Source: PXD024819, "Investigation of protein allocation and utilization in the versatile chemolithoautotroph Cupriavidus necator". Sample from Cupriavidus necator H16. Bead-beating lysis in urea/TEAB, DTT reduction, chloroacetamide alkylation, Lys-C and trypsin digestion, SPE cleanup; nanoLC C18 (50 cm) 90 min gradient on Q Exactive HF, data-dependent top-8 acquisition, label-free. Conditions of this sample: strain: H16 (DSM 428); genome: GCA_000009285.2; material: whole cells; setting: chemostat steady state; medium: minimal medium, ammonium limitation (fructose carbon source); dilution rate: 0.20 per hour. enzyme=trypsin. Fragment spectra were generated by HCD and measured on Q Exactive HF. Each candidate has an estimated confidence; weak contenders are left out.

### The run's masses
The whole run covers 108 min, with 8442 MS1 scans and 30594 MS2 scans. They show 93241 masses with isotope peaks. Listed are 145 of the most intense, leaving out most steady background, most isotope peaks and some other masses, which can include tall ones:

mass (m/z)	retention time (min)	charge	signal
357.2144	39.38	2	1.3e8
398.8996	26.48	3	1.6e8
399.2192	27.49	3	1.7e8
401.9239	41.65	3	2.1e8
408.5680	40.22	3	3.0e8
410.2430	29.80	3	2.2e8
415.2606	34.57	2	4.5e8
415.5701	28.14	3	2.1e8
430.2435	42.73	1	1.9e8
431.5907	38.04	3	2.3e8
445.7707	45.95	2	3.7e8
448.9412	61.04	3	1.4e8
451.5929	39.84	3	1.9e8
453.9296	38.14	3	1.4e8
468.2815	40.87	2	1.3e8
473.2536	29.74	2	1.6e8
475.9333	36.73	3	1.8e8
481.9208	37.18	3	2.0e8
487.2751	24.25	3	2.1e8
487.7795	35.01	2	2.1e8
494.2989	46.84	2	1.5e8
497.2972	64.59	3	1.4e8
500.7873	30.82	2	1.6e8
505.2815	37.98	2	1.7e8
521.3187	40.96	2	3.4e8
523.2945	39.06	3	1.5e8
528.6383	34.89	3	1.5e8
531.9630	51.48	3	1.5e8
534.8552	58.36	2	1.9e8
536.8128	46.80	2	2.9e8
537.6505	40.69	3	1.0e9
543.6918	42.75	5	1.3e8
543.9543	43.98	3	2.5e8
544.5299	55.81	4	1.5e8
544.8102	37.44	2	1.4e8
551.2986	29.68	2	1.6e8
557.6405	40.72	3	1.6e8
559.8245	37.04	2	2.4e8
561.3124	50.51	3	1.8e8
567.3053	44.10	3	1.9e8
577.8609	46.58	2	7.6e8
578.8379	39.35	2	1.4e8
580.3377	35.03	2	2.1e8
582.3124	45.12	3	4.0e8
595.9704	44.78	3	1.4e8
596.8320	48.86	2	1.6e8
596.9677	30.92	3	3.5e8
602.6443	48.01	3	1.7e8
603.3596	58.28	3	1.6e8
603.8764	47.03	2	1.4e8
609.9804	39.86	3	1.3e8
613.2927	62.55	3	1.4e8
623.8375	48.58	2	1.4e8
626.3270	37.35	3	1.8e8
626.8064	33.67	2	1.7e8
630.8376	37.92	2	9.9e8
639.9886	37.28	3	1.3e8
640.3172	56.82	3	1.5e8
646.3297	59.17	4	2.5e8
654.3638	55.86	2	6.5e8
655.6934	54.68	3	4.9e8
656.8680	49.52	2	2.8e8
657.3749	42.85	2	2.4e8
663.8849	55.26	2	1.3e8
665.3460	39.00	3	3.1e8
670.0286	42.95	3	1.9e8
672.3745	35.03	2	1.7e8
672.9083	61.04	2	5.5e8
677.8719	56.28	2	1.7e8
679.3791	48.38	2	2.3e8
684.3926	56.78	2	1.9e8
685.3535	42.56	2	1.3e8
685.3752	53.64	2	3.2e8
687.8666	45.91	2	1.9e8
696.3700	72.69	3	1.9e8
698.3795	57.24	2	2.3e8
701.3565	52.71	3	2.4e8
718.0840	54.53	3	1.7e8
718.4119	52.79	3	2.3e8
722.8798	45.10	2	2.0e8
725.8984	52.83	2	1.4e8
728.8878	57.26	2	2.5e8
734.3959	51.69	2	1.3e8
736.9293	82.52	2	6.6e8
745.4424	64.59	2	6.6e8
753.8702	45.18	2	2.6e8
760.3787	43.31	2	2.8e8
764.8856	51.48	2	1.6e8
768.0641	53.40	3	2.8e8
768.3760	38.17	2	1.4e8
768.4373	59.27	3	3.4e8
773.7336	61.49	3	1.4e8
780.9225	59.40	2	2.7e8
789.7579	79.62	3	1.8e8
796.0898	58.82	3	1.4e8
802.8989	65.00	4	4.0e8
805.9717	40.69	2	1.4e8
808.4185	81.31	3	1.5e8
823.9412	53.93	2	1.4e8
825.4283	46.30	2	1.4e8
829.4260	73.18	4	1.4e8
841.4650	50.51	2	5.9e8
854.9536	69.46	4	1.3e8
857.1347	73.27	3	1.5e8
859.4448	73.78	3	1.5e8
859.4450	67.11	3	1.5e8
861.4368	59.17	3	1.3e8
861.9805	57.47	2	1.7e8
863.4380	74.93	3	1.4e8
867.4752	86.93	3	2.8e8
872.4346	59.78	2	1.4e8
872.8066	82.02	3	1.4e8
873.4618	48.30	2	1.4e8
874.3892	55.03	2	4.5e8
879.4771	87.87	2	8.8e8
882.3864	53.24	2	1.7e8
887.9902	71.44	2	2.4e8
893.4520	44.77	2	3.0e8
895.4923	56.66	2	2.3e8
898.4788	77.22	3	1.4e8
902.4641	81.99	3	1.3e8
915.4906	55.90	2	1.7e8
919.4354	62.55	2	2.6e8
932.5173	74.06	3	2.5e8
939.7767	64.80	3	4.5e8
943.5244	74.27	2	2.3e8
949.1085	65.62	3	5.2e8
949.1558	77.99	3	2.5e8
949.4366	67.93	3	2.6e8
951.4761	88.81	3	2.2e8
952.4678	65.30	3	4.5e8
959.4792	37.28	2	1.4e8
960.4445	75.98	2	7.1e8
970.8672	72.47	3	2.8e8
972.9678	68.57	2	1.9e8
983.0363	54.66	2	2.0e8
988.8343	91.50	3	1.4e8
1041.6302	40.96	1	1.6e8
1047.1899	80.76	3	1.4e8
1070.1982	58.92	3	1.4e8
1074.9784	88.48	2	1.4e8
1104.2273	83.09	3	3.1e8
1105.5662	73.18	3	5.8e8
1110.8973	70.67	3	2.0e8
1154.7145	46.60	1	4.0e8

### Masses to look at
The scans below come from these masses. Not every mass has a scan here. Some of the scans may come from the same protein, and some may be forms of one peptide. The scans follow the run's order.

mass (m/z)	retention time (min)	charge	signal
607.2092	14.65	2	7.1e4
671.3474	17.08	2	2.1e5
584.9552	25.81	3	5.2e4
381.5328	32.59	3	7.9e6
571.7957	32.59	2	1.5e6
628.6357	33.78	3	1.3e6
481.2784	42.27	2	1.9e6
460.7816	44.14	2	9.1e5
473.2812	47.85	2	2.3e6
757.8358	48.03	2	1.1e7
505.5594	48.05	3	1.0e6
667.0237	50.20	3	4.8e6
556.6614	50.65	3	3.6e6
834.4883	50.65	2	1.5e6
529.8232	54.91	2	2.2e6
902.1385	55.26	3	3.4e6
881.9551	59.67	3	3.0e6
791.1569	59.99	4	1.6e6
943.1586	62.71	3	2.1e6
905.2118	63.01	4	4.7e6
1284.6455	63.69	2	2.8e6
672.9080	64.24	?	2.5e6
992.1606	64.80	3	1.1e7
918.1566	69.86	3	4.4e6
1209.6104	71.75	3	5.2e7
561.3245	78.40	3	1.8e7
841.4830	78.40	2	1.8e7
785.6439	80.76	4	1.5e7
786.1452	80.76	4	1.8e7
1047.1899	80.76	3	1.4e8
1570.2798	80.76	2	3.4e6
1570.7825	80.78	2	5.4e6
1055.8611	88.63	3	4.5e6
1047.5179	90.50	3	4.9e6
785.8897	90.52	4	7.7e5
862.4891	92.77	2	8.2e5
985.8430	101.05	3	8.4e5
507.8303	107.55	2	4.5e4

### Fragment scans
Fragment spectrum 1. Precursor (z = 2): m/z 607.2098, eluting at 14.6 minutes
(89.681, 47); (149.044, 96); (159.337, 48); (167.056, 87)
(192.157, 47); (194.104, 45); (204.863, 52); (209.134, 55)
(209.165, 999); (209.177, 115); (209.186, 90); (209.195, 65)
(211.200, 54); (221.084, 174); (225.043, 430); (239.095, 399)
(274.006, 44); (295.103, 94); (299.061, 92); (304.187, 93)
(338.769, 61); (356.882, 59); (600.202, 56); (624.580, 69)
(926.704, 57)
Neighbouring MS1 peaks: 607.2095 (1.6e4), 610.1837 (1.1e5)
Assignments: no ion series assigned
Putative peptide: unassigned

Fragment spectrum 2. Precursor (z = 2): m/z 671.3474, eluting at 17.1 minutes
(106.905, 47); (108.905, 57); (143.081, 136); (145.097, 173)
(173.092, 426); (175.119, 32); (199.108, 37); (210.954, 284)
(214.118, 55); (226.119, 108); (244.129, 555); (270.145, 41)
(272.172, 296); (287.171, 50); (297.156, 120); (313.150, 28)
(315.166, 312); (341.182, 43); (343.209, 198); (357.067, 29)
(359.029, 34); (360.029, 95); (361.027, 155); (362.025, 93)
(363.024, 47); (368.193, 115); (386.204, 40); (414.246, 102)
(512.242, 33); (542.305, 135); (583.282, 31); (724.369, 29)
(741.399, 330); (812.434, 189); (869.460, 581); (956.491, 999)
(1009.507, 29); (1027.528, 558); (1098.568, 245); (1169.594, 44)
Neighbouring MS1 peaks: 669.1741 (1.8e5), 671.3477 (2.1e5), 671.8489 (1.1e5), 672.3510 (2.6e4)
Assignments:
m/z 175.119: y1
m/z 272.172: y2
m/z 343.209: y3
m/z 414.246: y4
m/z 542.305: y5
m/z 741.399: y7
m/z 812.434: y8
m/z 869.460: y9
m/z 956.491: y10
m/z 1027.528: y11
m/z 1098.568: y12
m/z 1169.594: y13
m/z 173.092: b2
m/z 244.129: b3
m/z 315.166: b4
m/z 386.204: b5
m/z 724.369: y7-NH3
m/z 226.119: b3-H2O
m/z 297.156: b4-H2O
m/z 368.193: b5-H2O
m/z 512.242: b7-H2O
m/z 583.282: b8-H2O
m/z 145.097: a2
m/z 287.171: a4
m/z 143.081: int(AA)
m/z 214.118: int(AAA)
Putative peptide: TAAAASGAAQQAAPR, almost certain, 99%

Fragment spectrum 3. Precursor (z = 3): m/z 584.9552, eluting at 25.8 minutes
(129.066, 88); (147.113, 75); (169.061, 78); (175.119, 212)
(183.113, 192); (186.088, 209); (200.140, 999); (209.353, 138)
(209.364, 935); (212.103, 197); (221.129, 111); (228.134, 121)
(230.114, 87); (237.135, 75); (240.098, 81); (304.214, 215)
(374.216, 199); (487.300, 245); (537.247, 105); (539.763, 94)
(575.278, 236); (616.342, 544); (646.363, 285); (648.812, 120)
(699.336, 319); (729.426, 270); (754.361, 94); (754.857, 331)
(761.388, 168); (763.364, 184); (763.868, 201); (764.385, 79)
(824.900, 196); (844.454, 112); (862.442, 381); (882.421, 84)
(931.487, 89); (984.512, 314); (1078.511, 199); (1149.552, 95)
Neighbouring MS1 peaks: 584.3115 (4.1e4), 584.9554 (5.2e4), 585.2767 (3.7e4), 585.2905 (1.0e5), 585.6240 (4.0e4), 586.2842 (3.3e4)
Assignments:
m/z 147.113: y1
m/z 646.363: y7
m/z 761.388: y8
m/z 862.442: y9
m/z 1078.511: y11
m/z 539.763: y11++
m/z 1149.552: y12
m/z 575.278: y12++
m/z 648.812: y13++
m/z 699.336: y14++
m/z 763.364: y15++
m/z 228.134: b2
m/z 754.361: y15-H2O++
m/z 754.857: y15-NH3++
m/z 200.140: a2
m/z 129.066: int(AG)
m/z 212.103: int(QT-H2O)
m/z 230.114: int(QT)
m/z 763.868: y15++ isotope
Putative peptide: NLQTFASETDGGTAGRK, almost certain, 99%

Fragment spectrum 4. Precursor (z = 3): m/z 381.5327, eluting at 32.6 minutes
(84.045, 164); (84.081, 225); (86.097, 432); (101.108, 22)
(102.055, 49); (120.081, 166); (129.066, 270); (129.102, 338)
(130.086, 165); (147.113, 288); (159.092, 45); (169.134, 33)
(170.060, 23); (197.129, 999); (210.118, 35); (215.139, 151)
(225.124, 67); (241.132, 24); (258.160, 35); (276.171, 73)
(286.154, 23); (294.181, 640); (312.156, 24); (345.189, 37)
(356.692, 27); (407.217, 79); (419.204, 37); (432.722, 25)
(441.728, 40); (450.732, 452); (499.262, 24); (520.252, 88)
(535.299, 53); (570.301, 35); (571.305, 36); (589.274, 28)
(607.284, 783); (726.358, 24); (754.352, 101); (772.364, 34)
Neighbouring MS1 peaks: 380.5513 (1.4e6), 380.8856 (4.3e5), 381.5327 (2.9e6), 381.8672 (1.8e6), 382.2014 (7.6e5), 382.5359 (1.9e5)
Assignments:
m/z 147.113: y1
m/z 294.181: y2
m/z 356.692: y5++
m/z 407.217: y6++
m/z 450.732: y7++
m/z 129.102: y1-H2O
m/z 130.086: y1-NH3
m/z 276.171: y2-H2O
m/z 441.728: y7-H2O++
m/z 225.124: b2-H2O
m/z 312.156: b3-H2O
m/z 102.055: a1
m/z 215.139: a2
m/z 345.189: int(STR)
m/z 419.204: int(RFD)
m/z 520.252: int(TRFD)
m/z 84.045: Imm-E-H2O
m/z 84.081: Imm-K-NH3
m/z 86.097: Imm-L/I
m/z 101.108: Imm-K
m/z 120.081: Imm-F
Putative peptide: EISTRFDFK, almost certain, 99%

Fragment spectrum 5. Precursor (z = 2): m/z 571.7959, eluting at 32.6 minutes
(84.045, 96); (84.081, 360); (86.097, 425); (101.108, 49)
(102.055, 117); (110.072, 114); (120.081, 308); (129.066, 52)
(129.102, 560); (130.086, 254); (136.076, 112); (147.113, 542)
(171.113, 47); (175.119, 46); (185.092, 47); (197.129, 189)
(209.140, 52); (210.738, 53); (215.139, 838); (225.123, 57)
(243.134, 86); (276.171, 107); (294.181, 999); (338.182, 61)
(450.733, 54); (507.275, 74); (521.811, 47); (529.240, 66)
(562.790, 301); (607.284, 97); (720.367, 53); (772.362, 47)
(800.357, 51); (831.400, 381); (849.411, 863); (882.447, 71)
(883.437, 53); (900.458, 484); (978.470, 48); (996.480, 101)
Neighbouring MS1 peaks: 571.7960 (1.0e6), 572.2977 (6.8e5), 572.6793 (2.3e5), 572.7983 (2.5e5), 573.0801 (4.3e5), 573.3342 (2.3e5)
Same neutral mass as scan 4, in a different charge state and at about the same time. Recurring here: that scan's y1, y2 and y7++.
Assignments:
m/z 147.113: y1
m/z 294.181: y2
m/z 900.458: y7
m/z 450.733: y7++
m/z 507.275: y8++
m/z 243.134: b2
m/z 849.411: b7
m/z 996.480: b8
m/z 129.102: y1-H2O
m/z 130.086: y1-NH3
m/z 276.171: y2-H2O
m/z 882.447: y7-H2O
m/z 883.437: y7-NH3
m/z 225.123: b2-H2O
m/z 831.400: b7-H2O
m/z 978.470: b8-H2O
m/z 102.055: a1
m/z 215.139: a2
m/z 562.790: precursor-H2O++
m/z 84.045: Imm-E-H2O
m/z 84.081: Imm-K-NH3
m/z 86.097: Imm-L/I
m/z 101.108: Imm-K
m/z 120.081: Imm-F
Putative peptide: EISTRFDFK, almost certain, 99%

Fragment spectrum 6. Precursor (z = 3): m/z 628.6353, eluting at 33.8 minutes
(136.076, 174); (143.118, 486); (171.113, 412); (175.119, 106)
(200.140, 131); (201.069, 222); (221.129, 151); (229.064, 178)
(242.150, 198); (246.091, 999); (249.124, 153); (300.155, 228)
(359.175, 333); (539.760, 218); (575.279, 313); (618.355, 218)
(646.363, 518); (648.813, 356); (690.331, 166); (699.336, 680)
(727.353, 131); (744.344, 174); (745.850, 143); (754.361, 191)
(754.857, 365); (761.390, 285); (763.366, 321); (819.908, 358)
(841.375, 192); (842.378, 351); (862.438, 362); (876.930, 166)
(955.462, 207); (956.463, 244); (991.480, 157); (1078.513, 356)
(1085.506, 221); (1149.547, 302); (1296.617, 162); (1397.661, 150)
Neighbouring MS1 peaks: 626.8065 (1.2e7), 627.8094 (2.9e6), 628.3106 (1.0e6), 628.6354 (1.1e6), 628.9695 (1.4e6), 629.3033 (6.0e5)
Compared with scan 3, this peptide measures about 131.04 Da heavier. The peaks in common include that scan's y9, y11, y11++, y12, y12++, y13++, y14++ and y15++. Moved by the same mass: that scan's b2 to 359.175 (b3 here).
Assignments:
m/z 646.363: y7
m/z 761.390: y8
m/z 862.438: y9
m/z 991.480: y10
m/z 1078.513: y11
m/z 539.760: y11++
m/z 1149.547: y12
m/z 575.279: y12++
m/z 1296.617: y13
m/z 648.813: y13++
m/z 1397.661: y14
m/z 699.336: y14++
m/z 763.366: y15++
m/z 819.908: y16++
m/z 876.930: y17++
m/z 246.091: b2
m/z 359.175: b3
m/z 690.331: y14-H2O++
m/z 754.361: y15-H2O++
m/z 754.857: y15-NH3++
m/z 229.064: b2-NH3
m/z 221.129: int(TF-CO)
m/z 242.150: int(LQ)
m/z 249.124: int(TF)
Putative peptide: MNLQTFASETDGGTAGRK, almost certain, 99%

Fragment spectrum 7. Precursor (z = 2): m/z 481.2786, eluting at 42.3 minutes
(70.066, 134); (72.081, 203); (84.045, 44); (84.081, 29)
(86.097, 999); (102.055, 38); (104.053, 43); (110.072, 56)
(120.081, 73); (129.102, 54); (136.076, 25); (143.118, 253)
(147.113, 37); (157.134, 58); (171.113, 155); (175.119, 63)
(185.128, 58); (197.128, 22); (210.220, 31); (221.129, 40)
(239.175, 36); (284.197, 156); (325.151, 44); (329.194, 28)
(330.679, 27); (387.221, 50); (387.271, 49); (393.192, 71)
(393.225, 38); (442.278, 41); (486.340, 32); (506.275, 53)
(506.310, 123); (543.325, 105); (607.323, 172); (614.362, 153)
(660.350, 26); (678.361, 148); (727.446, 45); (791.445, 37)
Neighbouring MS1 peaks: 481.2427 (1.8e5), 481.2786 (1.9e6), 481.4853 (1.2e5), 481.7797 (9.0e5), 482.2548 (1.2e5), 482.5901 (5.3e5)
Assignments:
m/z 175.119: y1
m/z 393.192: y3
m/z 506.275: y4
m/z 607.323: y5
m/z 678.361: y6
m/z 791.445: y7
m/z 171.113: b2
m/z 284.197: b3
m/z 329.194: y3-CH4SO
m/z 442.278: y4-CH4SO
m/z 543.325: y5-CH4SO
m/z 614.362: y6-CH4SO
m/z 660.350: y6-H2O
m/z 330.679: y6-H2O++
m/z 727.446: y7-CH4SO
m/z 387.221: y7-H2O++
m/z 143.118: a2
m/z 157.134: int(LA-CO)
m/z 185.128: int(LA)
m/z 86.097: Imm-L/I
m/z 104.053: Imm-M
Putative peptide: GLLATLAM[+15.9949]R, almost certain, 99%

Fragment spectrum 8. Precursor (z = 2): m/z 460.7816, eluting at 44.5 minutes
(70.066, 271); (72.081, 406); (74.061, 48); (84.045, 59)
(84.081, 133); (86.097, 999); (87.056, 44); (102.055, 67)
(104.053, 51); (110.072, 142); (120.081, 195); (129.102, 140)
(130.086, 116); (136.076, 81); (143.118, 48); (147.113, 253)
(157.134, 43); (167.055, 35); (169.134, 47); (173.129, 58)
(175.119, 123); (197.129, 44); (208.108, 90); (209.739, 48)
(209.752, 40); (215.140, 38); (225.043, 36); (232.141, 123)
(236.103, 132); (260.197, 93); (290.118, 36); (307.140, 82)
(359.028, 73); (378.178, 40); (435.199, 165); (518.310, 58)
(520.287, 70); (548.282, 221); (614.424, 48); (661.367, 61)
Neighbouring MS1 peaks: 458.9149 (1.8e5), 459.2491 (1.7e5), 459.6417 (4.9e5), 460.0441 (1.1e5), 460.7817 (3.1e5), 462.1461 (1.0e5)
Assignments:
m/z 147.113: y1
m/z 260.197: y2
m/z 548.282: b6
m/z 661.367: b7
m/z 129.102: y1-H2O
m/z 130.086: y1-NH3
m/z 520.287: a6
m/z 84.081: Imm-K-NH3
m/z 86.097: Imm-L/I
m/z 136.076: Imm-Y
Putative peptide: AGYGKALLK, about even, 40% or YVERLLK, less likely, 10% or other, about even, 50%

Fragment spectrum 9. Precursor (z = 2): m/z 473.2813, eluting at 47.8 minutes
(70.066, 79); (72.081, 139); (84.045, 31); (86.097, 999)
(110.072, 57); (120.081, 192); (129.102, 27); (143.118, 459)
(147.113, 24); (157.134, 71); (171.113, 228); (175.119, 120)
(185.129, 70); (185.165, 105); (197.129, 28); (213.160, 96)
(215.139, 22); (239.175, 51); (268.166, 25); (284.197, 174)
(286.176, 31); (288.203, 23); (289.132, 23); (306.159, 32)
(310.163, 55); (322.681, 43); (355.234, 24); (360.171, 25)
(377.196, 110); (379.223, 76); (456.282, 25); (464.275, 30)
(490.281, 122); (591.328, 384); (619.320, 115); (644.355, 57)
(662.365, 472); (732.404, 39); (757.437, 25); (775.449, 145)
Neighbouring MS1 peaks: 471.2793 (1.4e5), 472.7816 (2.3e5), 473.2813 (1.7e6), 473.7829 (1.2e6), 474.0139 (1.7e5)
Compared with scan 7, this peptide measures about 15.99 Da lighter. The peaks in common include that scan's b2, b3 and y1. Shifted by that mass: scan 7's y3 to 377.196, y4 to 490.281, y5 to 591.328, y6 to 662.365, y7 to 775.449.
Assignments:
m/z 175.119: y1
m/z 306.159: y2
m/z 377.196: y3
m/z 490.281: y4
m/z 591.328: y5
m/z 662.365: y6
m/z 775.449: y7
m/z 171.113: b2
m/z 284.197: b3
m/z 355.234: b4
m/z 456.282: b5
m/z 289.132: y2-NH3
m/z 360.171: y3-NH3
m/z 644.355: y6-H2O
m/z 322.681: y6-H2O++
m/z 757.437: y7-H2O
m/z 379.223: y7-H2O++
m/z 143.118: a2
m/z 464.275: precursor-H2O++
m/z 157.134: int(LA-CO)
m/z 185.129: int(LA)
m/z 197.129: int(TL-H2O)
m/z 215.139: int(TL)
m/z 268.166: int(LAT-H2O)
m/z 286.176: int(LAT)
m/z 86.097: Imm-L/I
Putative peptide: GLLATLAMR, almost certain, 99%

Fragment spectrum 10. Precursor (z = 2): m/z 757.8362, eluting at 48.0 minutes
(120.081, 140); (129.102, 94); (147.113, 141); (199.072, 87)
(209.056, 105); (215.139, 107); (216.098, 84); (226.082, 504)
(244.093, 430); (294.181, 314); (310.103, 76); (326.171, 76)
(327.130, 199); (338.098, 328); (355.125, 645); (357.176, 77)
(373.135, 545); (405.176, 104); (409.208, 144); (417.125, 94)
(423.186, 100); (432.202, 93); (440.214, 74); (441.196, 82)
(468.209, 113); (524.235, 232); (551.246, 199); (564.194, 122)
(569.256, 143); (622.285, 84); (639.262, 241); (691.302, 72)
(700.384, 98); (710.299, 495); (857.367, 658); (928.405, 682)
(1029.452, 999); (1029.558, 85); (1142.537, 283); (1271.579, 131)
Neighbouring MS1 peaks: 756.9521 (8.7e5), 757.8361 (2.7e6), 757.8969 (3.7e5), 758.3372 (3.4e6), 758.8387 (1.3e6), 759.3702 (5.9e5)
Assignments:
m/z 147.113: y1
m/z 294.181: y2
m/z 409.208: y3
m/z 524.235: y4
m/z 639.262: y5
m/z 710.299: y6
m/z 857.367: y7
m/z 928.405: y8
m/z 1029.452: y9
m/z 1142.537: y10
m/z 1271.579: y11
m/z 244.093: b2
m/z 373.135: b3
m/z 129.102: y1-H2O
m/z 226.082: b2-H2O
m/z 355.125: b3-H2O
m/z 468.209: b4-H2O
m/z 569.256: b5-H2O
m/z 216.098: a2
m/z 215.139: int(LT)
m/z 357.176: int(NEL)
m/z 405.176: int(AFAD)
m/z 417.125: int(ADDD)
m/z 120.081: Imm-F
Putative peptide: ENELTAFADDDFK, almost certain, 99%

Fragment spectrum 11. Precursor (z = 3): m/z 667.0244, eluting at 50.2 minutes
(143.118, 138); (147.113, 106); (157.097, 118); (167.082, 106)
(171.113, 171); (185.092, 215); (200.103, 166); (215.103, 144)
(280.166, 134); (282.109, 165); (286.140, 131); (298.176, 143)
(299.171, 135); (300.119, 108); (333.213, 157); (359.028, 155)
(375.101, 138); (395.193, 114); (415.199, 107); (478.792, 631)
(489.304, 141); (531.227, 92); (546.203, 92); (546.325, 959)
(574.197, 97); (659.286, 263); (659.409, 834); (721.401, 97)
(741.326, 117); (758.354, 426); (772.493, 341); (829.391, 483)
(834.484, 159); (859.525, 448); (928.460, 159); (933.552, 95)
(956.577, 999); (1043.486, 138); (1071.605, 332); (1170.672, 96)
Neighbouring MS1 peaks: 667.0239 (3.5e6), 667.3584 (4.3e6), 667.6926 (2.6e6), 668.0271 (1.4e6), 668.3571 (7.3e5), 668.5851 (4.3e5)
Assignments: no ion series assigned
Putative peptide: none found

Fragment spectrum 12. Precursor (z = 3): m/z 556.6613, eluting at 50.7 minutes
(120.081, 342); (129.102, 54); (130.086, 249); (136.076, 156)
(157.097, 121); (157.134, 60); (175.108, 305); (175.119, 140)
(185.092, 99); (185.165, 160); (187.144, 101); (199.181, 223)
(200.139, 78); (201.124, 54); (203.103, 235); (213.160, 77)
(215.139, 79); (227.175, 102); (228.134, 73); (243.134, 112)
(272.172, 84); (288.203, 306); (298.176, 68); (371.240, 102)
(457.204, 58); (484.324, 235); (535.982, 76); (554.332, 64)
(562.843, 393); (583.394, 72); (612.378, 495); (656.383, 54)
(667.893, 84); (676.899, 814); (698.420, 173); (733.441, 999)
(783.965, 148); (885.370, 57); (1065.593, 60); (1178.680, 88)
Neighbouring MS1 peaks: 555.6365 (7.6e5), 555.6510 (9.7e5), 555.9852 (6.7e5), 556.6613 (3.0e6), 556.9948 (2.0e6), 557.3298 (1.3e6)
Assignments:
m/z 175.119: y1
m/z 288.203: y2
m/z 562.843: y9++
m/z 612.378: y10++
m/z 676.899: y11++
m/z 733.441: y12++
m/z 783.965: y13++
m/z 203.103: b2
m/z 554.332: y9-NH3++
m/z 667.893: y11-H2O++
m/z 185.092: b2-H2O
m/z 298.176: b3-H2O
m/z 175.108: a2
m/z 185.165: int(LV-CO)
m/z 187.144: int(TI-CO)
m/z 213.160: int(LV)
m/z 215.139: int(TI)
m/z 243.134: int(IE)
Putative peptide: TTIEVPIRELVEIR, almost certain, 99%

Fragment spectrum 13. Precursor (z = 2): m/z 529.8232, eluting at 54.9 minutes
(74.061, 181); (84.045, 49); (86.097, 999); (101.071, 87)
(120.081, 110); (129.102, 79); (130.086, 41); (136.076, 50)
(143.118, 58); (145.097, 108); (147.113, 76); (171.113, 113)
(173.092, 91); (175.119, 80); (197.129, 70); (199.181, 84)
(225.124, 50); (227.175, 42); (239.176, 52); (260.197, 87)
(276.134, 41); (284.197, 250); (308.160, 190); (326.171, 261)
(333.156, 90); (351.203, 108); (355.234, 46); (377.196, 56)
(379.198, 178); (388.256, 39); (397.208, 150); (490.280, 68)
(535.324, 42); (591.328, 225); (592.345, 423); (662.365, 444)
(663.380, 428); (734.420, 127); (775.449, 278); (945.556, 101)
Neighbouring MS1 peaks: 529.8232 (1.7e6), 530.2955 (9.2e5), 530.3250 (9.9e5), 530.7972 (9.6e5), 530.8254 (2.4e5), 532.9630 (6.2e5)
Against scan 9, the neutral mass is about 113.08 Da heavier. The peaks in common include scan 9's y1, y3, y4, y5, y6 and y7. Shifted by that mass: that scan's b2 to 284.197 (b3 here).
Assignments:
m/z 175.119: y1
m/z 377.196: y3
m/z 490.280: y4
m/z 591.328: y5
m/z 662.365: y6
m/z 775.449: y7
m/z 945.556: y9
m/z 171.113: b2
m/z 284.197: b3
m/z 143.118: a2
m/z 145.097: int(AT-CO)
m/z 173.092: int(AT)
m/z 199.181: int(LL-CO)
m/z 227.175: int(LL)
m/z 355.234: int(GLLA)
m/z 74.061: Imm-T
m/z 86.097: Imm-L/I
Putative peptide: LGLLATLAMR, almost certain, 99%

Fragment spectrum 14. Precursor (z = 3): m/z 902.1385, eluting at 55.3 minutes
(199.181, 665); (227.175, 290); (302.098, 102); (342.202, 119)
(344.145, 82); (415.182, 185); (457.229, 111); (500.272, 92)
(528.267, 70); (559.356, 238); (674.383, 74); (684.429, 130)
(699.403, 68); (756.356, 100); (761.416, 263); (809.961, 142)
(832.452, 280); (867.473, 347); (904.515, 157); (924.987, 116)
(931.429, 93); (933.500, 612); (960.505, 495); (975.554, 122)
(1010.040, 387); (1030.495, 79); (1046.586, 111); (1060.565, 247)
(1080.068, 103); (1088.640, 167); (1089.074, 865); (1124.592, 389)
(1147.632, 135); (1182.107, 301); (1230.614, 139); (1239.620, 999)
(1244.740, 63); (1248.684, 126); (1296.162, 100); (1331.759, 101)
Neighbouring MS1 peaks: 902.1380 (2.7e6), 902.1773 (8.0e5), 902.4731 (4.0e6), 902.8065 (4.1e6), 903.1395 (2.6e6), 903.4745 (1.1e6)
Assignments:
m/z 559.356: y5
m/z 674.383: y6
m/z 761.416: y7
m/z 832.452: y8
m/z 933.500: y9
m/z 1046.586: y10
m/z 1147.632: y11
m/z 1248.684: y12
m/z 809.961: y15++
m/z 867.473: y16++
m/z 924.987: y17++
m/z 960.505: y18++
m/z 1010.040: y19++
m/z 1060.565: y20++
m/z 1089.074: y21++
m/z 1124.592: y22++
m/z 1182.107: y23++
m/z 1239.620: y24++
m/z 1296.162: y25++
m/z 227.175: b2
m/z 342.202: b3
m/z 457.229: b4
m/z 528.267: b5
m/z 1080.068: y21-H2O++
m/z 1230.614: y24-H2O++
m/z 199.181: a2
m/z 500.272: a5
m/z 302.098: int(DDA)
m/z 344.145: int(LDD)
m/z 415.182: int(LDDA)
Putative peptide: LLDDAGTVADDRTLTTITASDLLASR, almost certain, 99%

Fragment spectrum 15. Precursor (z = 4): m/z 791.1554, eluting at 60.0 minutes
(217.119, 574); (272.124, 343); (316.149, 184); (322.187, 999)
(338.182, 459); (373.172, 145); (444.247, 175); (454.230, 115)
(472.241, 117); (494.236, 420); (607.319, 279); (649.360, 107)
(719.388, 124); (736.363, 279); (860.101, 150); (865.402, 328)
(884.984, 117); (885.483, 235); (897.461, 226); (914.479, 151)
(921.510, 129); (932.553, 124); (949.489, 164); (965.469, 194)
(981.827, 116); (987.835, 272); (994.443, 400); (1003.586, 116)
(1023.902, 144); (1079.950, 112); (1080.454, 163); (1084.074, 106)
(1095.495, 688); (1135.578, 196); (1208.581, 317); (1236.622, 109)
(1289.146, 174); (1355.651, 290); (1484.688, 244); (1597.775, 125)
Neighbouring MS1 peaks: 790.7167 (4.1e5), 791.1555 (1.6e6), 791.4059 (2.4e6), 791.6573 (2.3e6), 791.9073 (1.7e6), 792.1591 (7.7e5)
Assignments:
m/z 322.187: y2
m/z 494.236: y4
m/z 607.319: y5
m/z 736.363: y6
m/z 865.402: y7
m/z 994.443: y8
m/z 1095.495: y9
m/z 1208.581: y10
m/z 1355.651: y11
m/z 1484.688: y12
m/z 1597.775: y13
m/z 1084.074: y19++
m/z 1289.146: y23++
m/z 897.461: y24+++
m/z 949.489: y26+++
m/z 987.835: y27+++
m/z 316.149: b3
m/z 373.172: b4
m/z 472.241: b5
m/z 1236.622: y22-H2O++
m/z 454.230: b5-H2O
m/z 444.247: a5
m/z 272.124: int(DGV)
Putative peptide: SLDGVISGEHGIGITKLEFLTEEEIGDFR, almost certain, 99%

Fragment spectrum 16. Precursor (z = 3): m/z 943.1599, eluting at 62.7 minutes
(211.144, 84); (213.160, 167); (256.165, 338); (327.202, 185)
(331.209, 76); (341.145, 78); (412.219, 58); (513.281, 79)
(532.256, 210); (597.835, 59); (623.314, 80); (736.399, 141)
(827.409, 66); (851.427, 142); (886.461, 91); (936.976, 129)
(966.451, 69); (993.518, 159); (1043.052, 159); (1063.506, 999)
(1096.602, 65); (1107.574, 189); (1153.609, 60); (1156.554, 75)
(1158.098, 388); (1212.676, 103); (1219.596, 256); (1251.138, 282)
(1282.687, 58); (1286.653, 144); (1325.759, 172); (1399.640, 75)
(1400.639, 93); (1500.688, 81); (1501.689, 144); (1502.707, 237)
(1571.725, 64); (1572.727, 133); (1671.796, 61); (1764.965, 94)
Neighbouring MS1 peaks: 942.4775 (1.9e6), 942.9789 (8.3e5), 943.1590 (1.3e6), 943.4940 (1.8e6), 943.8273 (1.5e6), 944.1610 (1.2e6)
Assignments:
m/z 331.209: y3
m/z 623.314: y5
m/z 736.399: y6
m/z 851.427: y7
m/z 966.451: y8
m/z 1063.506: y9
m/z 532.256: y9++
m/z 1219.596: y11
m/z 1502.707: y14
m/z 886.461: y16++
m/z 936.976: y17++
m/z 993.518: y18++
m/z 1043.052: y19++
m/z 1107.574: y20++
m/z 1158.098: y21++
m/z 1251.138: y22++
m/z 1286.653: y23++
m/z 256.165: b3
m/z 327.202: b4
m/z 513.281: b5
m/z 1212.676: b11
m/z 1325.759: b12
m/z 1764.965: b17
m/z 597.835: b11-H2O++
m/z 211.144: int(LP)
m/z 213.160: int(VL)
m/z 341.145: int(PADG)
Putative peptide: AALAWTEVLTRLPADGVPDDIYEGVR, almost certain, 99%

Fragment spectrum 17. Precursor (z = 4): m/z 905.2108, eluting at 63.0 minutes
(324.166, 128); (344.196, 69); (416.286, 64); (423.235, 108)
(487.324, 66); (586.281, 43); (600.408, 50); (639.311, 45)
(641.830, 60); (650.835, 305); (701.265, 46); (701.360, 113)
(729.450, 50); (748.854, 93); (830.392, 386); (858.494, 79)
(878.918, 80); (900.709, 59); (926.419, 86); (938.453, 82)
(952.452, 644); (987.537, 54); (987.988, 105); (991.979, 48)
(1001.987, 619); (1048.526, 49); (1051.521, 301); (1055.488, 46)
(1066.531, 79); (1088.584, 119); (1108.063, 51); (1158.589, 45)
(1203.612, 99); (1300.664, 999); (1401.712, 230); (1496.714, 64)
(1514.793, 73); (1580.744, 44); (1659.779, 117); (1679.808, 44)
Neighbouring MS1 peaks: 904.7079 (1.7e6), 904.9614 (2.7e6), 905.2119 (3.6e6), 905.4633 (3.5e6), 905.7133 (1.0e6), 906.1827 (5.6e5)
Assignments:
m/z 416.286: y4
m/z 487.324: y5
m/z 600.408: y6
m/z 729.450: y7
m/z 858.494: y8
m/z 987.537: y9
m/z 1088.584: y10
m/z 1203.612: y11
m/z 1300.664: y12
m/z 650.835: y12++
m/z 1401.712: y13
m/z 701.360: y13++
m/z 1514.793: y14
m/z 324.166: b3
m/z 423.235: b4
m/z 639.311: b6
m/z 926.419: b9
m/z 1496.714: b13
m/z 748.854: b13++
m/z 1659.779: b14
m/z 830.392: b14++
m/z 878.918: b15++
m/z 586.281: b15+++
m/z 952.452: b16++
m/z 1001.987: b17++
m/z 1051.521: b18++
m/z 1108.063: b19++
m/z 1158.589: b20++
m/z 641.830: y12-H2O++
m/z 344.196: int(PFV)
m/z 701.265: int(PDTEEE)
Putative peptide: VSHVTDATDWRVEYPFVVLTPDTEEEIAGLVK as its M+2 isotope, almost certain, 99%

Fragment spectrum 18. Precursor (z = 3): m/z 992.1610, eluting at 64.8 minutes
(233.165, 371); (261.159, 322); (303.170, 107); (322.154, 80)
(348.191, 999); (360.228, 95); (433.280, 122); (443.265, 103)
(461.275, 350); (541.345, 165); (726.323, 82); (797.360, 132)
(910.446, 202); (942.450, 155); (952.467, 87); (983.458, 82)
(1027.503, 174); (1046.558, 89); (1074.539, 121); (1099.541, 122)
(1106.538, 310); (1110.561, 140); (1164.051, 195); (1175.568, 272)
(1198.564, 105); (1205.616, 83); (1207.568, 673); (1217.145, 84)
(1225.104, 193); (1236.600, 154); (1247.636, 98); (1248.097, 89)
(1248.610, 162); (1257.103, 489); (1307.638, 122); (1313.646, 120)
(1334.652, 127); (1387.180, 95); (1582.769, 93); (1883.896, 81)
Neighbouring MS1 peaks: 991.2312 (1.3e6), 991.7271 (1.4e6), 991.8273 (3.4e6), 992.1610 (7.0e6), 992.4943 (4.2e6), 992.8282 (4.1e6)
Assignments:
m/z 322.154: y2
m/z 726.323: y5
m/z 797.360: y6
m/z 910.446: y7
m/z 1110.561: y9
m/z 1334.652: y11
m/z 1582.769: y13
m/z 1883.896: y16
m/z 942.450: y16++
m/z 1027.503: y18++
m/z 1106.538: y20++
m/z 1164.051: y21++
m/z 1207.568: y22++
m/z 1257.103: y23++
m/z 1313.646: y24++
m/z 1387.180: y25++
m/z 348.191: b3
m/z 461.275: b4
m/z 1046.558: y9-CH4SO
m/z 1074.539: y20-CH4SO++
m/z 1175.568: y22-CH4SO++
m/z 1198.564: y22-H2O++
m/z 1225.104: y23-CH4SO++
m/z 1248.097: y23-H2O++
m/z 443.265: b4-H2O
m/z 433.280: a4
m/z 233.165: int(FI-CO)
m/z 261.159: int(FI)
m/z 360.228: int(VFI)
Putative peptide: TVFIVSDGTGITAETFSHSILAQFEM[+15.9949]R as its M+1 isotope, almost certain, 99%

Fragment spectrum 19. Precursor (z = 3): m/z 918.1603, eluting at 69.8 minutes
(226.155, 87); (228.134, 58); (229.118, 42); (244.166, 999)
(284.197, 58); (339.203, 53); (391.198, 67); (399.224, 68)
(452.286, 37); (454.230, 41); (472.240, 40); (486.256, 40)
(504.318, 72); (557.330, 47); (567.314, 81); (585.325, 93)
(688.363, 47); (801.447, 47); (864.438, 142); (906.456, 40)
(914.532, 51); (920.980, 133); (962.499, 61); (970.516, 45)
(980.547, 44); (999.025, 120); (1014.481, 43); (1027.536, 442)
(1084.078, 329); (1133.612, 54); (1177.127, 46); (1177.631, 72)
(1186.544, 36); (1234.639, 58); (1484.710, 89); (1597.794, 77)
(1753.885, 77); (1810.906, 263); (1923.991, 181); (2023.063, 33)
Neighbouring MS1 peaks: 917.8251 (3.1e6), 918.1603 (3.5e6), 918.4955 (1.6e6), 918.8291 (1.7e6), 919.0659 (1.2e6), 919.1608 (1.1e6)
Assignments:
m/z 244.166: y2
m/z 864.438: y19++
m/z 920.980: y20++
m/z 970.516: y21++
m/z 999.025: y22++
m/z 1027.536: y23++
m/z 1084.078: y24++
m/z 1133.612: y25++
m/z 1177.127: y26++
m/z 1234.639: y27++
m/z 284.197: b3
m/z 399.224: b4
m/z 486.256: b5
m/z 585.325: b6
m/z 226.155: y2-H2O
m/z 1014.481: y11-NH3
m/z 567.314: b6-H2O
m/z 557.330: a6
m/z 228.134: int(LGG)
m/z 229.118: int(LD)
m/z 1177.631: y26++ isotope
Putative peptide: GLLDSVLGGVLGQLGGARGEAGSTGGLDPK as its M+1 isotope, highly likely, 90%

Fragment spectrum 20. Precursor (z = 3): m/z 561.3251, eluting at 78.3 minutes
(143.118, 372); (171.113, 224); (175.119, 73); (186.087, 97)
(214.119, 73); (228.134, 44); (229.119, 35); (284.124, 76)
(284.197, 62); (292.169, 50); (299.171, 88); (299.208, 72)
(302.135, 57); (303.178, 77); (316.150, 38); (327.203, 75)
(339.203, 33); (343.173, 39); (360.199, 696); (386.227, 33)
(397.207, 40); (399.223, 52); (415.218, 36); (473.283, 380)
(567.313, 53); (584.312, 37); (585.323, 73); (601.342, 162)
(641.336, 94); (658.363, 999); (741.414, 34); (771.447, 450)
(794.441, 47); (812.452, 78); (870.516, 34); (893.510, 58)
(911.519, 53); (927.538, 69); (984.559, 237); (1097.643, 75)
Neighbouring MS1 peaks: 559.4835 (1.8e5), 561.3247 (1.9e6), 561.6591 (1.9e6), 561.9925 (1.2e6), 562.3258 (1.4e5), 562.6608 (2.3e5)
Assignments:
m/z 175.119: y1
m/z 303.178: y3
m/z 360.199: y4
m/z 473.283: y5
m/z 601.342: y6
m/z 658.363: y7
m/z 771.447: y8
m/z 386.227: y8++
m/z 870.516: y9
m/z 927.538: y10
m/z 984.559: y11
m/z 1097.643: y12
m/z 171.113: b2
m/z 284.197: b3
m/z 399.223: b4
m/z 585.323: b6
m/z 812.452: b9
m/z 911.519: b10
m/z 343.173: y4-NH3
m/z 584.312: y6-NH3
m/z 641.336: y7-NH3
m/z 567.313: b6-H2O
m/z 794.441: b9-H2O
m/z 893.510: b10-H2O
m/z 143.118: a2
m/z 186.087: int(GQ)
m/z 214.119: int(GGV)
m/z 228.134: int(LGG)
m/z 229.119: int(LD)
m/z 284.124: int(DSV-H2O)
m/z 299.171: int(LGQ)
m/z 302.135: int(DSV)
m/z 316.150: int(LDS)
m/z 327.203: int(VLGG)
m/z 415.218: int(LDSV)
Putative peptide: GLLDSVLGGVLGQLGGAR, almost certain, 99%

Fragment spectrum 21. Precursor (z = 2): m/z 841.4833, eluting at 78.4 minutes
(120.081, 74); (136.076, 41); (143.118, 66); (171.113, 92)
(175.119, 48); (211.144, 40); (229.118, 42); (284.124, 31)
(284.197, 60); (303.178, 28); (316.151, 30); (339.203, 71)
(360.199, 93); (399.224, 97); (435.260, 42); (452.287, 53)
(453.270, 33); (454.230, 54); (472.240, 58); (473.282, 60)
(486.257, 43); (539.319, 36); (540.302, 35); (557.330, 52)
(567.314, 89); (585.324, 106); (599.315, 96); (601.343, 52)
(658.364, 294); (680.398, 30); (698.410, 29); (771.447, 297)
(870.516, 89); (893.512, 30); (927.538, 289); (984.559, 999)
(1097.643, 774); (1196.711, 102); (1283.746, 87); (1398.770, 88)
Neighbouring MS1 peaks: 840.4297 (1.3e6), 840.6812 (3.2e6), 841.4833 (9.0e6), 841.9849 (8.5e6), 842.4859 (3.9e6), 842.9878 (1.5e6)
The same neutral mass as scan 20, at another charge and at about the same time. The peaks in common include scan 20's y5, y6, y7, y8, y9, y10, y11 and y12.
Assignments:
m/z 175.119: y1
m/z 303.178: y3
m/z 360.199: y4
m/z 473.282: y5
m/z 601.343: y6
m/z 658.364: y7
m/z 771.447: y8
m/z 870.516: y9
m/z 927.538: y10
m/z 984.559: y11
m/z 1097.643: y12
m/z 1196.711: y13
m/z 1283.746: y14
m/z 1398.770: y15
m/z 171.113: b2
m/z 284.197: b3
m/z 399.224: b4
m/z 486.257: b5
m/z 585.324: b6
m/z 698.410: b7
m/z 567.314: b6-H2O
m/z 680.398: b7-H2O
m/z 893.512: b10-H2O
m/z 143.118: a2
m/z 557.330: a6
m/z 229.118: int(LD)
m/z 316.151: int(LDS)
Putative peptide: GLLDSVLGGVLGQLGGAR, almost certain, 99%

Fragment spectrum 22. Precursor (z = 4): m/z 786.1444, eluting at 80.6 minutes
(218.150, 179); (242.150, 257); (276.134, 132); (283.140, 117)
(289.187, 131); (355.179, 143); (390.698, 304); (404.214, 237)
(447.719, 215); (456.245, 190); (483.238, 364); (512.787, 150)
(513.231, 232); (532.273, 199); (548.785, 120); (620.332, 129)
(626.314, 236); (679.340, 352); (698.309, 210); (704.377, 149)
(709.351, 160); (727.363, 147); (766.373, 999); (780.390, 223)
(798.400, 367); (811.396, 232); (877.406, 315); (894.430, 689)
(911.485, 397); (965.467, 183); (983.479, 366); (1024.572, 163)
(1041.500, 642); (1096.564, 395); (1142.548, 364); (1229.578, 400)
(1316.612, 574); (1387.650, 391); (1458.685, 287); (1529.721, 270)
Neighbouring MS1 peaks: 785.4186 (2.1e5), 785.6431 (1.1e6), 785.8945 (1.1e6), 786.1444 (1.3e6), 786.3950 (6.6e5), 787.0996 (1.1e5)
Assignments:
m/z 218.150: y2
m/z 289.187: y3
m/z 404.214: y4
m/z 532.273: y5
m/z 679.340: y6
m/z 766.373: y7
m/z 894.430: y8
m/z 447.719: y8++
m/z 1041.500: y9
m/z 1142.548: y10
m/z 1229.578: y11
m/z 1316.612: y12
m/z 1387.650: y13
m/z 1458.685: y14
m/z 1529.721: y15
m/z 283.140: b3
m/z 698.309: b8
m/z 811.396: b9
m/z 983.479: b11
m/z 1096.564: b12
m/z 877.406: y8-NH3
m/z 965.467: b11-H2O
m/z 242.150: int(LQ)
m/z 276.134: int(FQ)
m/z 513.231: int(PAGSEA)
Putative peptide: NAPAGSEAITALLQSSVAAASSTFQSFQDAAK as its M+2 isotope, almost certain, 98%

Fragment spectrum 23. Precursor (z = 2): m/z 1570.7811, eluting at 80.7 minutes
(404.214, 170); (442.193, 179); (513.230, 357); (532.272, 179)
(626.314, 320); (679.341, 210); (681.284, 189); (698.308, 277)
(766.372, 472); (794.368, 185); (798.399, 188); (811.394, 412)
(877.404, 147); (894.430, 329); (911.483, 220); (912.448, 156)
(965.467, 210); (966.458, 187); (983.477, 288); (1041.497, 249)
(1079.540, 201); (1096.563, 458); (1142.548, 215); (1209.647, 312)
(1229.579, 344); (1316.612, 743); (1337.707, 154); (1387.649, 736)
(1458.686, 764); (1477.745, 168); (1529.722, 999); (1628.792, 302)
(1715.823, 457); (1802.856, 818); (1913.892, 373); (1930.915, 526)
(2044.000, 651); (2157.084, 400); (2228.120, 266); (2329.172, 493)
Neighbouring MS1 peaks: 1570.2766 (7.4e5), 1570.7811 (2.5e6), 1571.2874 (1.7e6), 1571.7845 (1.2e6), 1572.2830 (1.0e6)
Assignments:
m/z 404.214: y4
m/z 532.272: y5
m/z 679.341: y6
m/z 766.372: y7
m/z 894.430: y8
m/z 1041.497: y9
m/z 1142.548: y10
m/z 1229.579: y11
m/z 1316.612: y12
m/z 1387.649: y13
m/z 1458.686: y14
m/z 1529.722: y15
m/z 1628.792: y16
m/z 1715.823: y17
m/z 1802.856: y18
m/z 1930.915: y19
m/z 2044.000: y20
m/z 2157.084: y21
m/z 2228.120: y22
m/z 2329.172: y23
m/z 1477.745: y30++
m/z 698.308: b8
m/z 811.394: b9
m/z 912.448: b10
m/z 983.477: b11
m/z 1096.563: b12
m/z 1209.647: b13
m/z 1337.707: b14
m/z 877.404: y8-NH3
m/z 1913.892: y19-NH3
m/z 681.284: b8-NH3
m/z 794.368: b9-NH3
m/z 965.467: b11-H2O
m/z 966.458: b11-NH3
m/z 1079.540: b12-NH3
m/z 442.193: int(PAGSE)
m/z 513.230: int(PAGSEA)
Putative peptide: NAPAGSEAITALLQSSVAAASSTFQSFQDAAK as its M+1 isotope, almost certain, 99%

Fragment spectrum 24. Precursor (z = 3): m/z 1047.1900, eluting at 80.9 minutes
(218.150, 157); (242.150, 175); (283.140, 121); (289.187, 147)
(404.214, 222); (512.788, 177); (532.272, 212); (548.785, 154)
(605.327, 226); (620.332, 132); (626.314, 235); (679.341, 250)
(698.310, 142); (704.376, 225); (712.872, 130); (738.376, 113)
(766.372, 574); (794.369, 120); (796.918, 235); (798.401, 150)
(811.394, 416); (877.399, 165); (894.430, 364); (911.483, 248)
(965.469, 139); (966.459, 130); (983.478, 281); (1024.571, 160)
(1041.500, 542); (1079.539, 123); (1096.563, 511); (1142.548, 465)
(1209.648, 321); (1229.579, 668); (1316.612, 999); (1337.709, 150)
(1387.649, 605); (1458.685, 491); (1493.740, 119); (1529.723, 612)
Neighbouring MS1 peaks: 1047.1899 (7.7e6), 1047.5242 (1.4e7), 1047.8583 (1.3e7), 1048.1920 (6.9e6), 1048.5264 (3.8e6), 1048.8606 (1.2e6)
Assignments:
m/z 218.150: y2
m/z 289.187: y3
m/z 404.214: y4
m/z 532.272: y5
m/z 679.341: y6
m/z 766.372: y7
m/z 894.430: y8
m/z 1041.500: y9
m/z 1142.548: y10
m/z 1229.579: y11
m/z 1316.612: y12
m/z 1387.649: y13
m/z 1458.685: y14
m/z 1529.723: y15
m/z 283.140: b3
m/z 698.310: b8
m/z 811.394: b9
m/z 983.478: b11
m/z 1096.563: b12
m/z 1209.648: b13
m/z 1337.709: b14
m/z 877.399: y8-NH3
m/z 794.369: b9-NH3
m/z 965.469: b11-H2O
m/z 966.459: b11-NH3
m/z 1079.539: b12-NH3
m/z 242.150: int(LQ)
Putative peptide: NAPAGSEAITALLQSSVAAASSTFQSFQDAAK, almost certain, 99%

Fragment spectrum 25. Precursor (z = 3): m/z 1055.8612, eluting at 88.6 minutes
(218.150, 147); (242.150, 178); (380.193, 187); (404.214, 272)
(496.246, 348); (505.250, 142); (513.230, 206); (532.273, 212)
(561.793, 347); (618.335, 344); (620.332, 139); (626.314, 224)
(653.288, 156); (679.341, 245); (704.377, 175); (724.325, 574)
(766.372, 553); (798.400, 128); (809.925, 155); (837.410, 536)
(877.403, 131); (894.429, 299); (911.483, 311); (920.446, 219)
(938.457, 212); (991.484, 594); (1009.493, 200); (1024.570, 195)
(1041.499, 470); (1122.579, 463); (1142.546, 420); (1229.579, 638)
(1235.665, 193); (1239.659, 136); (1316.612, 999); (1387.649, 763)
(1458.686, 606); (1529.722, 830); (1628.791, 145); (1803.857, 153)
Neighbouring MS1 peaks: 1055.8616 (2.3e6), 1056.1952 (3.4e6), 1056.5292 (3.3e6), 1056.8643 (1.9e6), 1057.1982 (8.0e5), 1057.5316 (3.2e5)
Against scan 24, the neutral mass is about 26.01 Da heavier. The peaks in common include that scan's y8, y9, y10, y11, y12, y13, y14 and y15. Shifted by that mass: that scan's b8 to 724.325, b9 to 837.410, b11 to 1009.493, b12 to 1122.579, b13 to 1235.665.
Assignments:
m/z 218.150: y2
m/z 404.214: y4
m/z 532.273: y5
m/z 679.341: y6
m/z 766.372: y7
m/z 894.429: y8
m/z 1041.499: y9
m/z 1142.546: y10
m/z 1229.579: y11
m/z 1316.612: y12
m/z 1387.649: y13
m/z 1458.686: y14
m/z 1529.722: y15
m/z 1628.791: y16
m/z 380.193: b4
m/z 653.288: b7
m/z 724.325: b8
m/z 837.410: b9
m/z 938.457: b10
m/z 1009.493: b11
m/z 1122.579: b12
m/z 1235.665: b13
m/z 877.403: y8-NH3
m/z 920.446: b10-H2O
m/z 991.484: b11-H2O
m/z 242.150: int(LQ)
m/z 513.230: int(PAGSEA)
Putative peptide: [+26.0157]-NAPAGSEAITALLQSSVAAASSTFQSFQDAAK, about even, 60% or other, about even, 40%

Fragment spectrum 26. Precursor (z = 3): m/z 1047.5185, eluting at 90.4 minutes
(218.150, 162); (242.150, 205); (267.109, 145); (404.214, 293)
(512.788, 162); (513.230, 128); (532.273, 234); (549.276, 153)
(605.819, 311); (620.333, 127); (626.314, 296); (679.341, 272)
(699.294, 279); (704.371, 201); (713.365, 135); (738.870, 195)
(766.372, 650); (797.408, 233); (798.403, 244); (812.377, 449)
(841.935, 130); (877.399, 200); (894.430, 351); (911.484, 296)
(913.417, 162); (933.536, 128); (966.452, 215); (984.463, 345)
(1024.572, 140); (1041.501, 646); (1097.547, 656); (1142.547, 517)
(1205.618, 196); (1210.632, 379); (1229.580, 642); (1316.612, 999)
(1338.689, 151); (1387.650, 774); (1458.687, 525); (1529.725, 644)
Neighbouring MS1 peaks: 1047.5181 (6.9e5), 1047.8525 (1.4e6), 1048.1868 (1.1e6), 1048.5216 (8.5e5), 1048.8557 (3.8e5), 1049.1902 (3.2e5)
Relative to scan 24, the neutral mass is about 0.99 Da heavier. Shared peaks include that scan's y8, y9, y10, y11, y12, y13, y14 and y15. Moved by the same mass: that scan's b8 to 699.294, b9 to 812.377, b11 to 984.463, b12 to 1097.547, b13 to 1210.632.
Assignments:
m/z 218.150: y2
m/z 404.214: y4
m/z 532.273: y5
m/z 679.341: y6
m/z 766.372: y7
m/z 894.430: y8
m/z 1041.501: y9
m/z 1142.547: y10
m/z 1229.580: y11
m/z 1316.612: y12
m/z 1387.650: y13
m/z 1458.687: y14
m/z 1529.725: y15
m/z 699.294: b8
m/z 812.377: b9
m/z 913.417: b10
m/z 984.463: b11
m/z 1097.547: b12
m/z 1210.632: b13
m/z 1338.689: b14
m/z 877.399: y8-NH3
m/z 966.452: b11-H2O
m/z 242.150: int(LQ)
m/z 513.230: int(PAGSEA)
Putative peptide: N[+0.9840]APAGSEAITALLQSSVAAASSTFQSFQDAAK, highly likely, 90%

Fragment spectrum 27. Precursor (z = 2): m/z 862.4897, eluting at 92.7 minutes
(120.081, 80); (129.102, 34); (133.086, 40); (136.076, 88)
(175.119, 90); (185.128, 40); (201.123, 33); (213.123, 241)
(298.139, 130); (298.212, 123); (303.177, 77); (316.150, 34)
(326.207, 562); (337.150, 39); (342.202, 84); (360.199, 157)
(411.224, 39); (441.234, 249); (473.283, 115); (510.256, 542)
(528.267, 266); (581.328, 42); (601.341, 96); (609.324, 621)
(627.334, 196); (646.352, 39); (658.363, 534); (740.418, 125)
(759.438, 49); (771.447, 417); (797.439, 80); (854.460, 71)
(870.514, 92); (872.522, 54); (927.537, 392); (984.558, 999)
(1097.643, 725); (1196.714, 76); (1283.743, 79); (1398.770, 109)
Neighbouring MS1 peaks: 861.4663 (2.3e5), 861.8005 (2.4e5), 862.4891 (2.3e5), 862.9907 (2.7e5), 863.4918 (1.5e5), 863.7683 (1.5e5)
Compared with scan 20, this peptide measures about 42.01 Da heavier. The peaks in common include that scan's y5, y6, y7, y8, y9, y10, y11 and y12. Moved by the same mass: that scan's b2 to 213.123, b3 to 326.207, b4 to 441.234, b6 to 627.334, b9 to 854.460.
Assignments:
m/z 175.119: y1
m/z 303.177: y3
m/z 360.199: y4
m/z 473.283: y5
m/z 601.341: y6
m/z 658.363: y7
m/z 771.447: y8
m/z 870.514: y9
m/z 927.537: y10
m/z 984.558: y11
m/z 1097.643: y12
m/z 1196.714: y13
m/z 1283.743: y14
m/z 1398.770: y15
m/z 213.123: b2
m/z 326.207: b3
m/z 441.234: b4
m/z 528.267: b5
m/z 627.334: b6
m/z 740.418: b7
m/z 797.439: b8
m/z 854.460: b9
m/z 510.256: b5-H2O
m/z 609.324: b6-H2O
m/z 185.128: a2
m/z 298.212: a3
m/z 298.139: int(LDS-H2O)
m/z 316.150: int(LDS)
m/z 342.202: int(LLD)
Putative peptide: [+42.0106]-GLLDSVLGGVLGQLGGAR, almost certain, 99%

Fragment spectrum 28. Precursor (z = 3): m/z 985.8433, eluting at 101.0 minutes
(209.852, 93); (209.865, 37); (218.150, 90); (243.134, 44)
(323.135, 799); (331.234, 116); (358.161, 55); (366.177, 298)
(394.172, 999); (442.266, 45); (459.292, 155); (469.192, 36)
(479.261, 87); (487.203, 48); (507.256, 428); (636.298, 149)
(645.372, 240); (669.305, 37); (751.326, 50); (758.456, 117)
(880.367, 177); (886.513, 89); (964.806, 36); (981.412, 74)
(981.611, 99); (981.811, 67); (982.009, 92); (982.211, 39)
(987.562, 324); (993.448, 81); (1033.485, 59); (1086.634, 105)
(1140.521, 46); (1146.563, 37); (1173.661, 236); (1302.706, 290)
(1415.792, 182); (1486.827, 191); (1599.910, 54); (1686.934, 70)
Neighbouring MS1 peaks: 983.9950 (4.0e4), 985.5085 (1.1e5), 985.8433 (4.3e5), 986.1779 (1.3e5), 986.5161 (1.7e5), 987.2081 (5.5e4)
Assignments: no ion series assigned
Putative peptide: unidentified

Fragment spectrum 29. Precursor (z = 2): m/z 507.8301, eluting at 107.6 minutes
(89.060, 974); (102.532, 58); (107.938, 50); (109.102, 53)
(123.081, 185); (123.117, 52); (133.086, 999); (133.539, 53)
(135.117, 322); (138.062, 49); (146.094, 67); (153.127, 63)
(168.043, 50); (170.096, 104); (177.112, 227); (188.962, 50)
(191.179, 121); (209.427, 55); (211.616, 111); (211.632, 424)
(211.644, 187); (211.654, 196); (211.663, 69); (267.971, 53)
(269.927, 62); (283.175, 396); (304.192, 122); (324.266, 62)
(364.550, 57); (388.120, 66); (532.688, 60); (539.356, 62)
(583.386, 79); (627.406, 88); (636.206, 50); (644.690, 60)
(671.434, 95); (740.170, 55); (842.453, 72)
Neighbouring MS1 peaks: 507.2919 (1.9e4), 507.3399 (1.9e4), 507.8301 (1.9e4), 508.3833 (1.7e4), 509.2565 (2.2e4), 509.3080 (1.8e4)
Assignments:
m/z 583.386: b5
Putative peptide: VRTLLTRR, less likely, 35% or other, more likely than not, 65%

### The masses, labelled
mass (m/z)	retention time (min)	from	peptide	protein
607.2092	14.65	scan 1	unknown	-
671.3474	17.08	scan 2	TAAAASGAAQQAAPR	phaP3
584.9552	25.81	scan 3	NLQTFASETDGGTAGRK	Peptidyl-prolyl cis-trans isomerase (Q0K7B4)
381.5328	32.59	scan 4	EISTRFDFK	H16_A3060
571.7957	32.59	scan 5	EISTRFDFK	H16_A3060
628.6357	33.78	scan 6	MNLQTFASETDGGTAGRK	Peptidyl-prolyl cis-trans isomerase (Q0K7B4)
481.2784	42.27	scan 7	GLLATLAM[+15.9949]R	DUF937 domain-containing protein (Q0K6Z6)
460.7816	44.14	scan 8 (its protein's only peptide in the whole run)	AGYGKALLK (only a guess)	DUF1016 family protein (A0A367P6S6), if the peptide is right (rests on one peptide)
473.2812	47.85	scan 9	GLLATLAMR	DUF937 domain-containing protein (Q0K6Z6)
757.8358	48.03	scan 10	ENELTAFADDDFK	H16_A3060
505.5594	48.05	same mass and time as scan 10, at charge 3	ENELTAFADDDFK	H16_A3060
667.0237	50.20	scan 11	unknown	-
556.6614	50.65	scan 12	TTIEVPIRELVEIR	Carboxymuconolactone decarboxylase family protein (Q0K1D0)
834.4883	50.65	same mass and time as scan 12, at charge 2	TTIEVPIRELVEIR	Carboxymuconolactone decarboxylase family protein (Q0K1D0)
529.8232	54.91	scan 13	LGLLATLAMR	DUF937 domain-containing protein (Q0K6Z6)
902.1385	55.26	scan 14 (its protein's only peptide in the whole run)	LLDDAGTVADDRTLTTITASDLLASR	cbxXP (rests on one peptide)
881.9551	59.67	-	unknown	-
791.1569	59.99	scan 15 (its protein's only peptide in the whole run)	SLDGVISGEHGIGITKLEFLTEEEIGDFR	glpCD (rests on one peptide)
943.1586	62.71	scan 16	AALAWTEVLTRLPADGVPDDIYEGVR	Carboxymuconolactone decarboxylase family protein (Q0K1D0)
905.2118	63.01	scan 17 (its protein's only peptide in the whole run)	VSHVTDATDWRVEYPFVVLTPDTEEEIAGLVK as its M+2 isotope	glpCD (rests on one peptide)
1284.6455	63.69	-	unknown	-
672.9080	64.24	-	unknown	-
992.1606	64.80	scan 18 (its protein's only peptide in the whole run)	TVFIVSDGTGITAETFSHSILAQFEM[+15.9949]R as its M+1 isotope	Putative phosphoenolpyruvate synthase regulatory protein (A0A1U9UNR4) (rests on one peptide)
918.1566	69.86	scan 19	GLLDSVLGGVLGQLGGARGEAGSTGGLDPK as its M+1 isotope	DUF937 domain-containing protein (Q0K6Z6)
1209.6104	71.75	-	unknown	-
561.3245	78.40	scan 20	GLLDSVLGGVLGQLGGAR	DUF937 domain-containing protein (Q0K6Z6)
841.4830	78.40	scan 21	GLLDSVLGGVLGQLGGAR	DUF937 domain-containing protein (Q0K6Z6)
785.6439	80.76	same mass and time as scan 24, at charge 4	NAPAGSEAITALLQSSVAAASSTFQSFQDAAK	phaP3
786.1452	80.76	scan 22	NAPAGSEAITALLQSSVAAASSTFQSFQDAAK as its M+2 isotope	phaP3
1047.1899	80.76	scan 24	NAPAGSEAITALLQSSVAAASSTFQSFQDAAK	phaP3
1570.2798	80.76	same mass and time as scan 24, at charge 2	NAPAGSEAITALLQSSVAAASSTFQSFQDAAK	phaP3
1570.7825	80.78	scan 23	NAPAGSEAITALLQSSVAAASSTFQSFQDAAK as its M+1 isotope	phaP3
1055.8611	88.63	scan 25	[+26.0157]-NAPAGSEAITALLQSSVAAASSTFQSFQDAAK (uncertain)	phaP3, if the peptide is right
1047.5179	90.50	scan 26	N[+0.9840]APAGSEAITALLQSSVAAASSTFQSFQDAAK	phaP3
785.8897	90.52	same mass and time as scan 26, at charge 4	N[+0.9840]APAGSEAITALLQSSVAAASSTFQSFQDAAK	phaP3
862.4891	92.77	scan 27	[+42.0106]-GLLDSVLGGVLGQLGGAR	DUF937 domain-containing protein (Q0K6Z6)
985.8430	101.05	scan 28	unknown	-
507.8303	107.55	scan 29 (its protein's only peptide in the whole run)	VRTLLTRR (only a guess)	ltrA, if the peptide is right (rests on one peptide)

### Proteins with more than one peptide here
- Scans 2, 22, 23, 24 and 26: 2 peptides of Phasin (PHA-granule associated protein) (phaP3, Q0K9Q2). These scans cover residues 123-154 and 167-181 of its 185 residues. Scan 25 may belong here too.
- Scans 3 and 6: 2 peptides of Peptidyl-prolyl cis-trans isomerase (H16_A3032, Q0K7B4). These scans cover residues 1-18 of its 162 residues.
- Scans 4, 5 and 10: 2 peptides of Nucleotide-binding protein H16_A3060 (H16_A3060, Q0K786). These scans cover residues 25-33 and 43-55 of its 161 residues.
- Scans 7, 9, 13, 19, 20, 21 and 27: 4 peptides of DUF937 domain-containing protein (H16_A3150, Q0K6Z6). These scans cover residues 2-31 and 36-45 of its 202 residues.
- Scans 12 and 16: 2 peptides of Carboxymuconolactone decarboxylase family protein (H16_B1405, Q0K1D0). These scans cover residues 28-41 and 87-112 of its 159 residues.
- Scans 15 and 17: 2 peptides of DUF3683 domain-containing protein (glpCD, Q0KEI0). These scans cover residues 177-208 and 770-798 of its 1324 residues.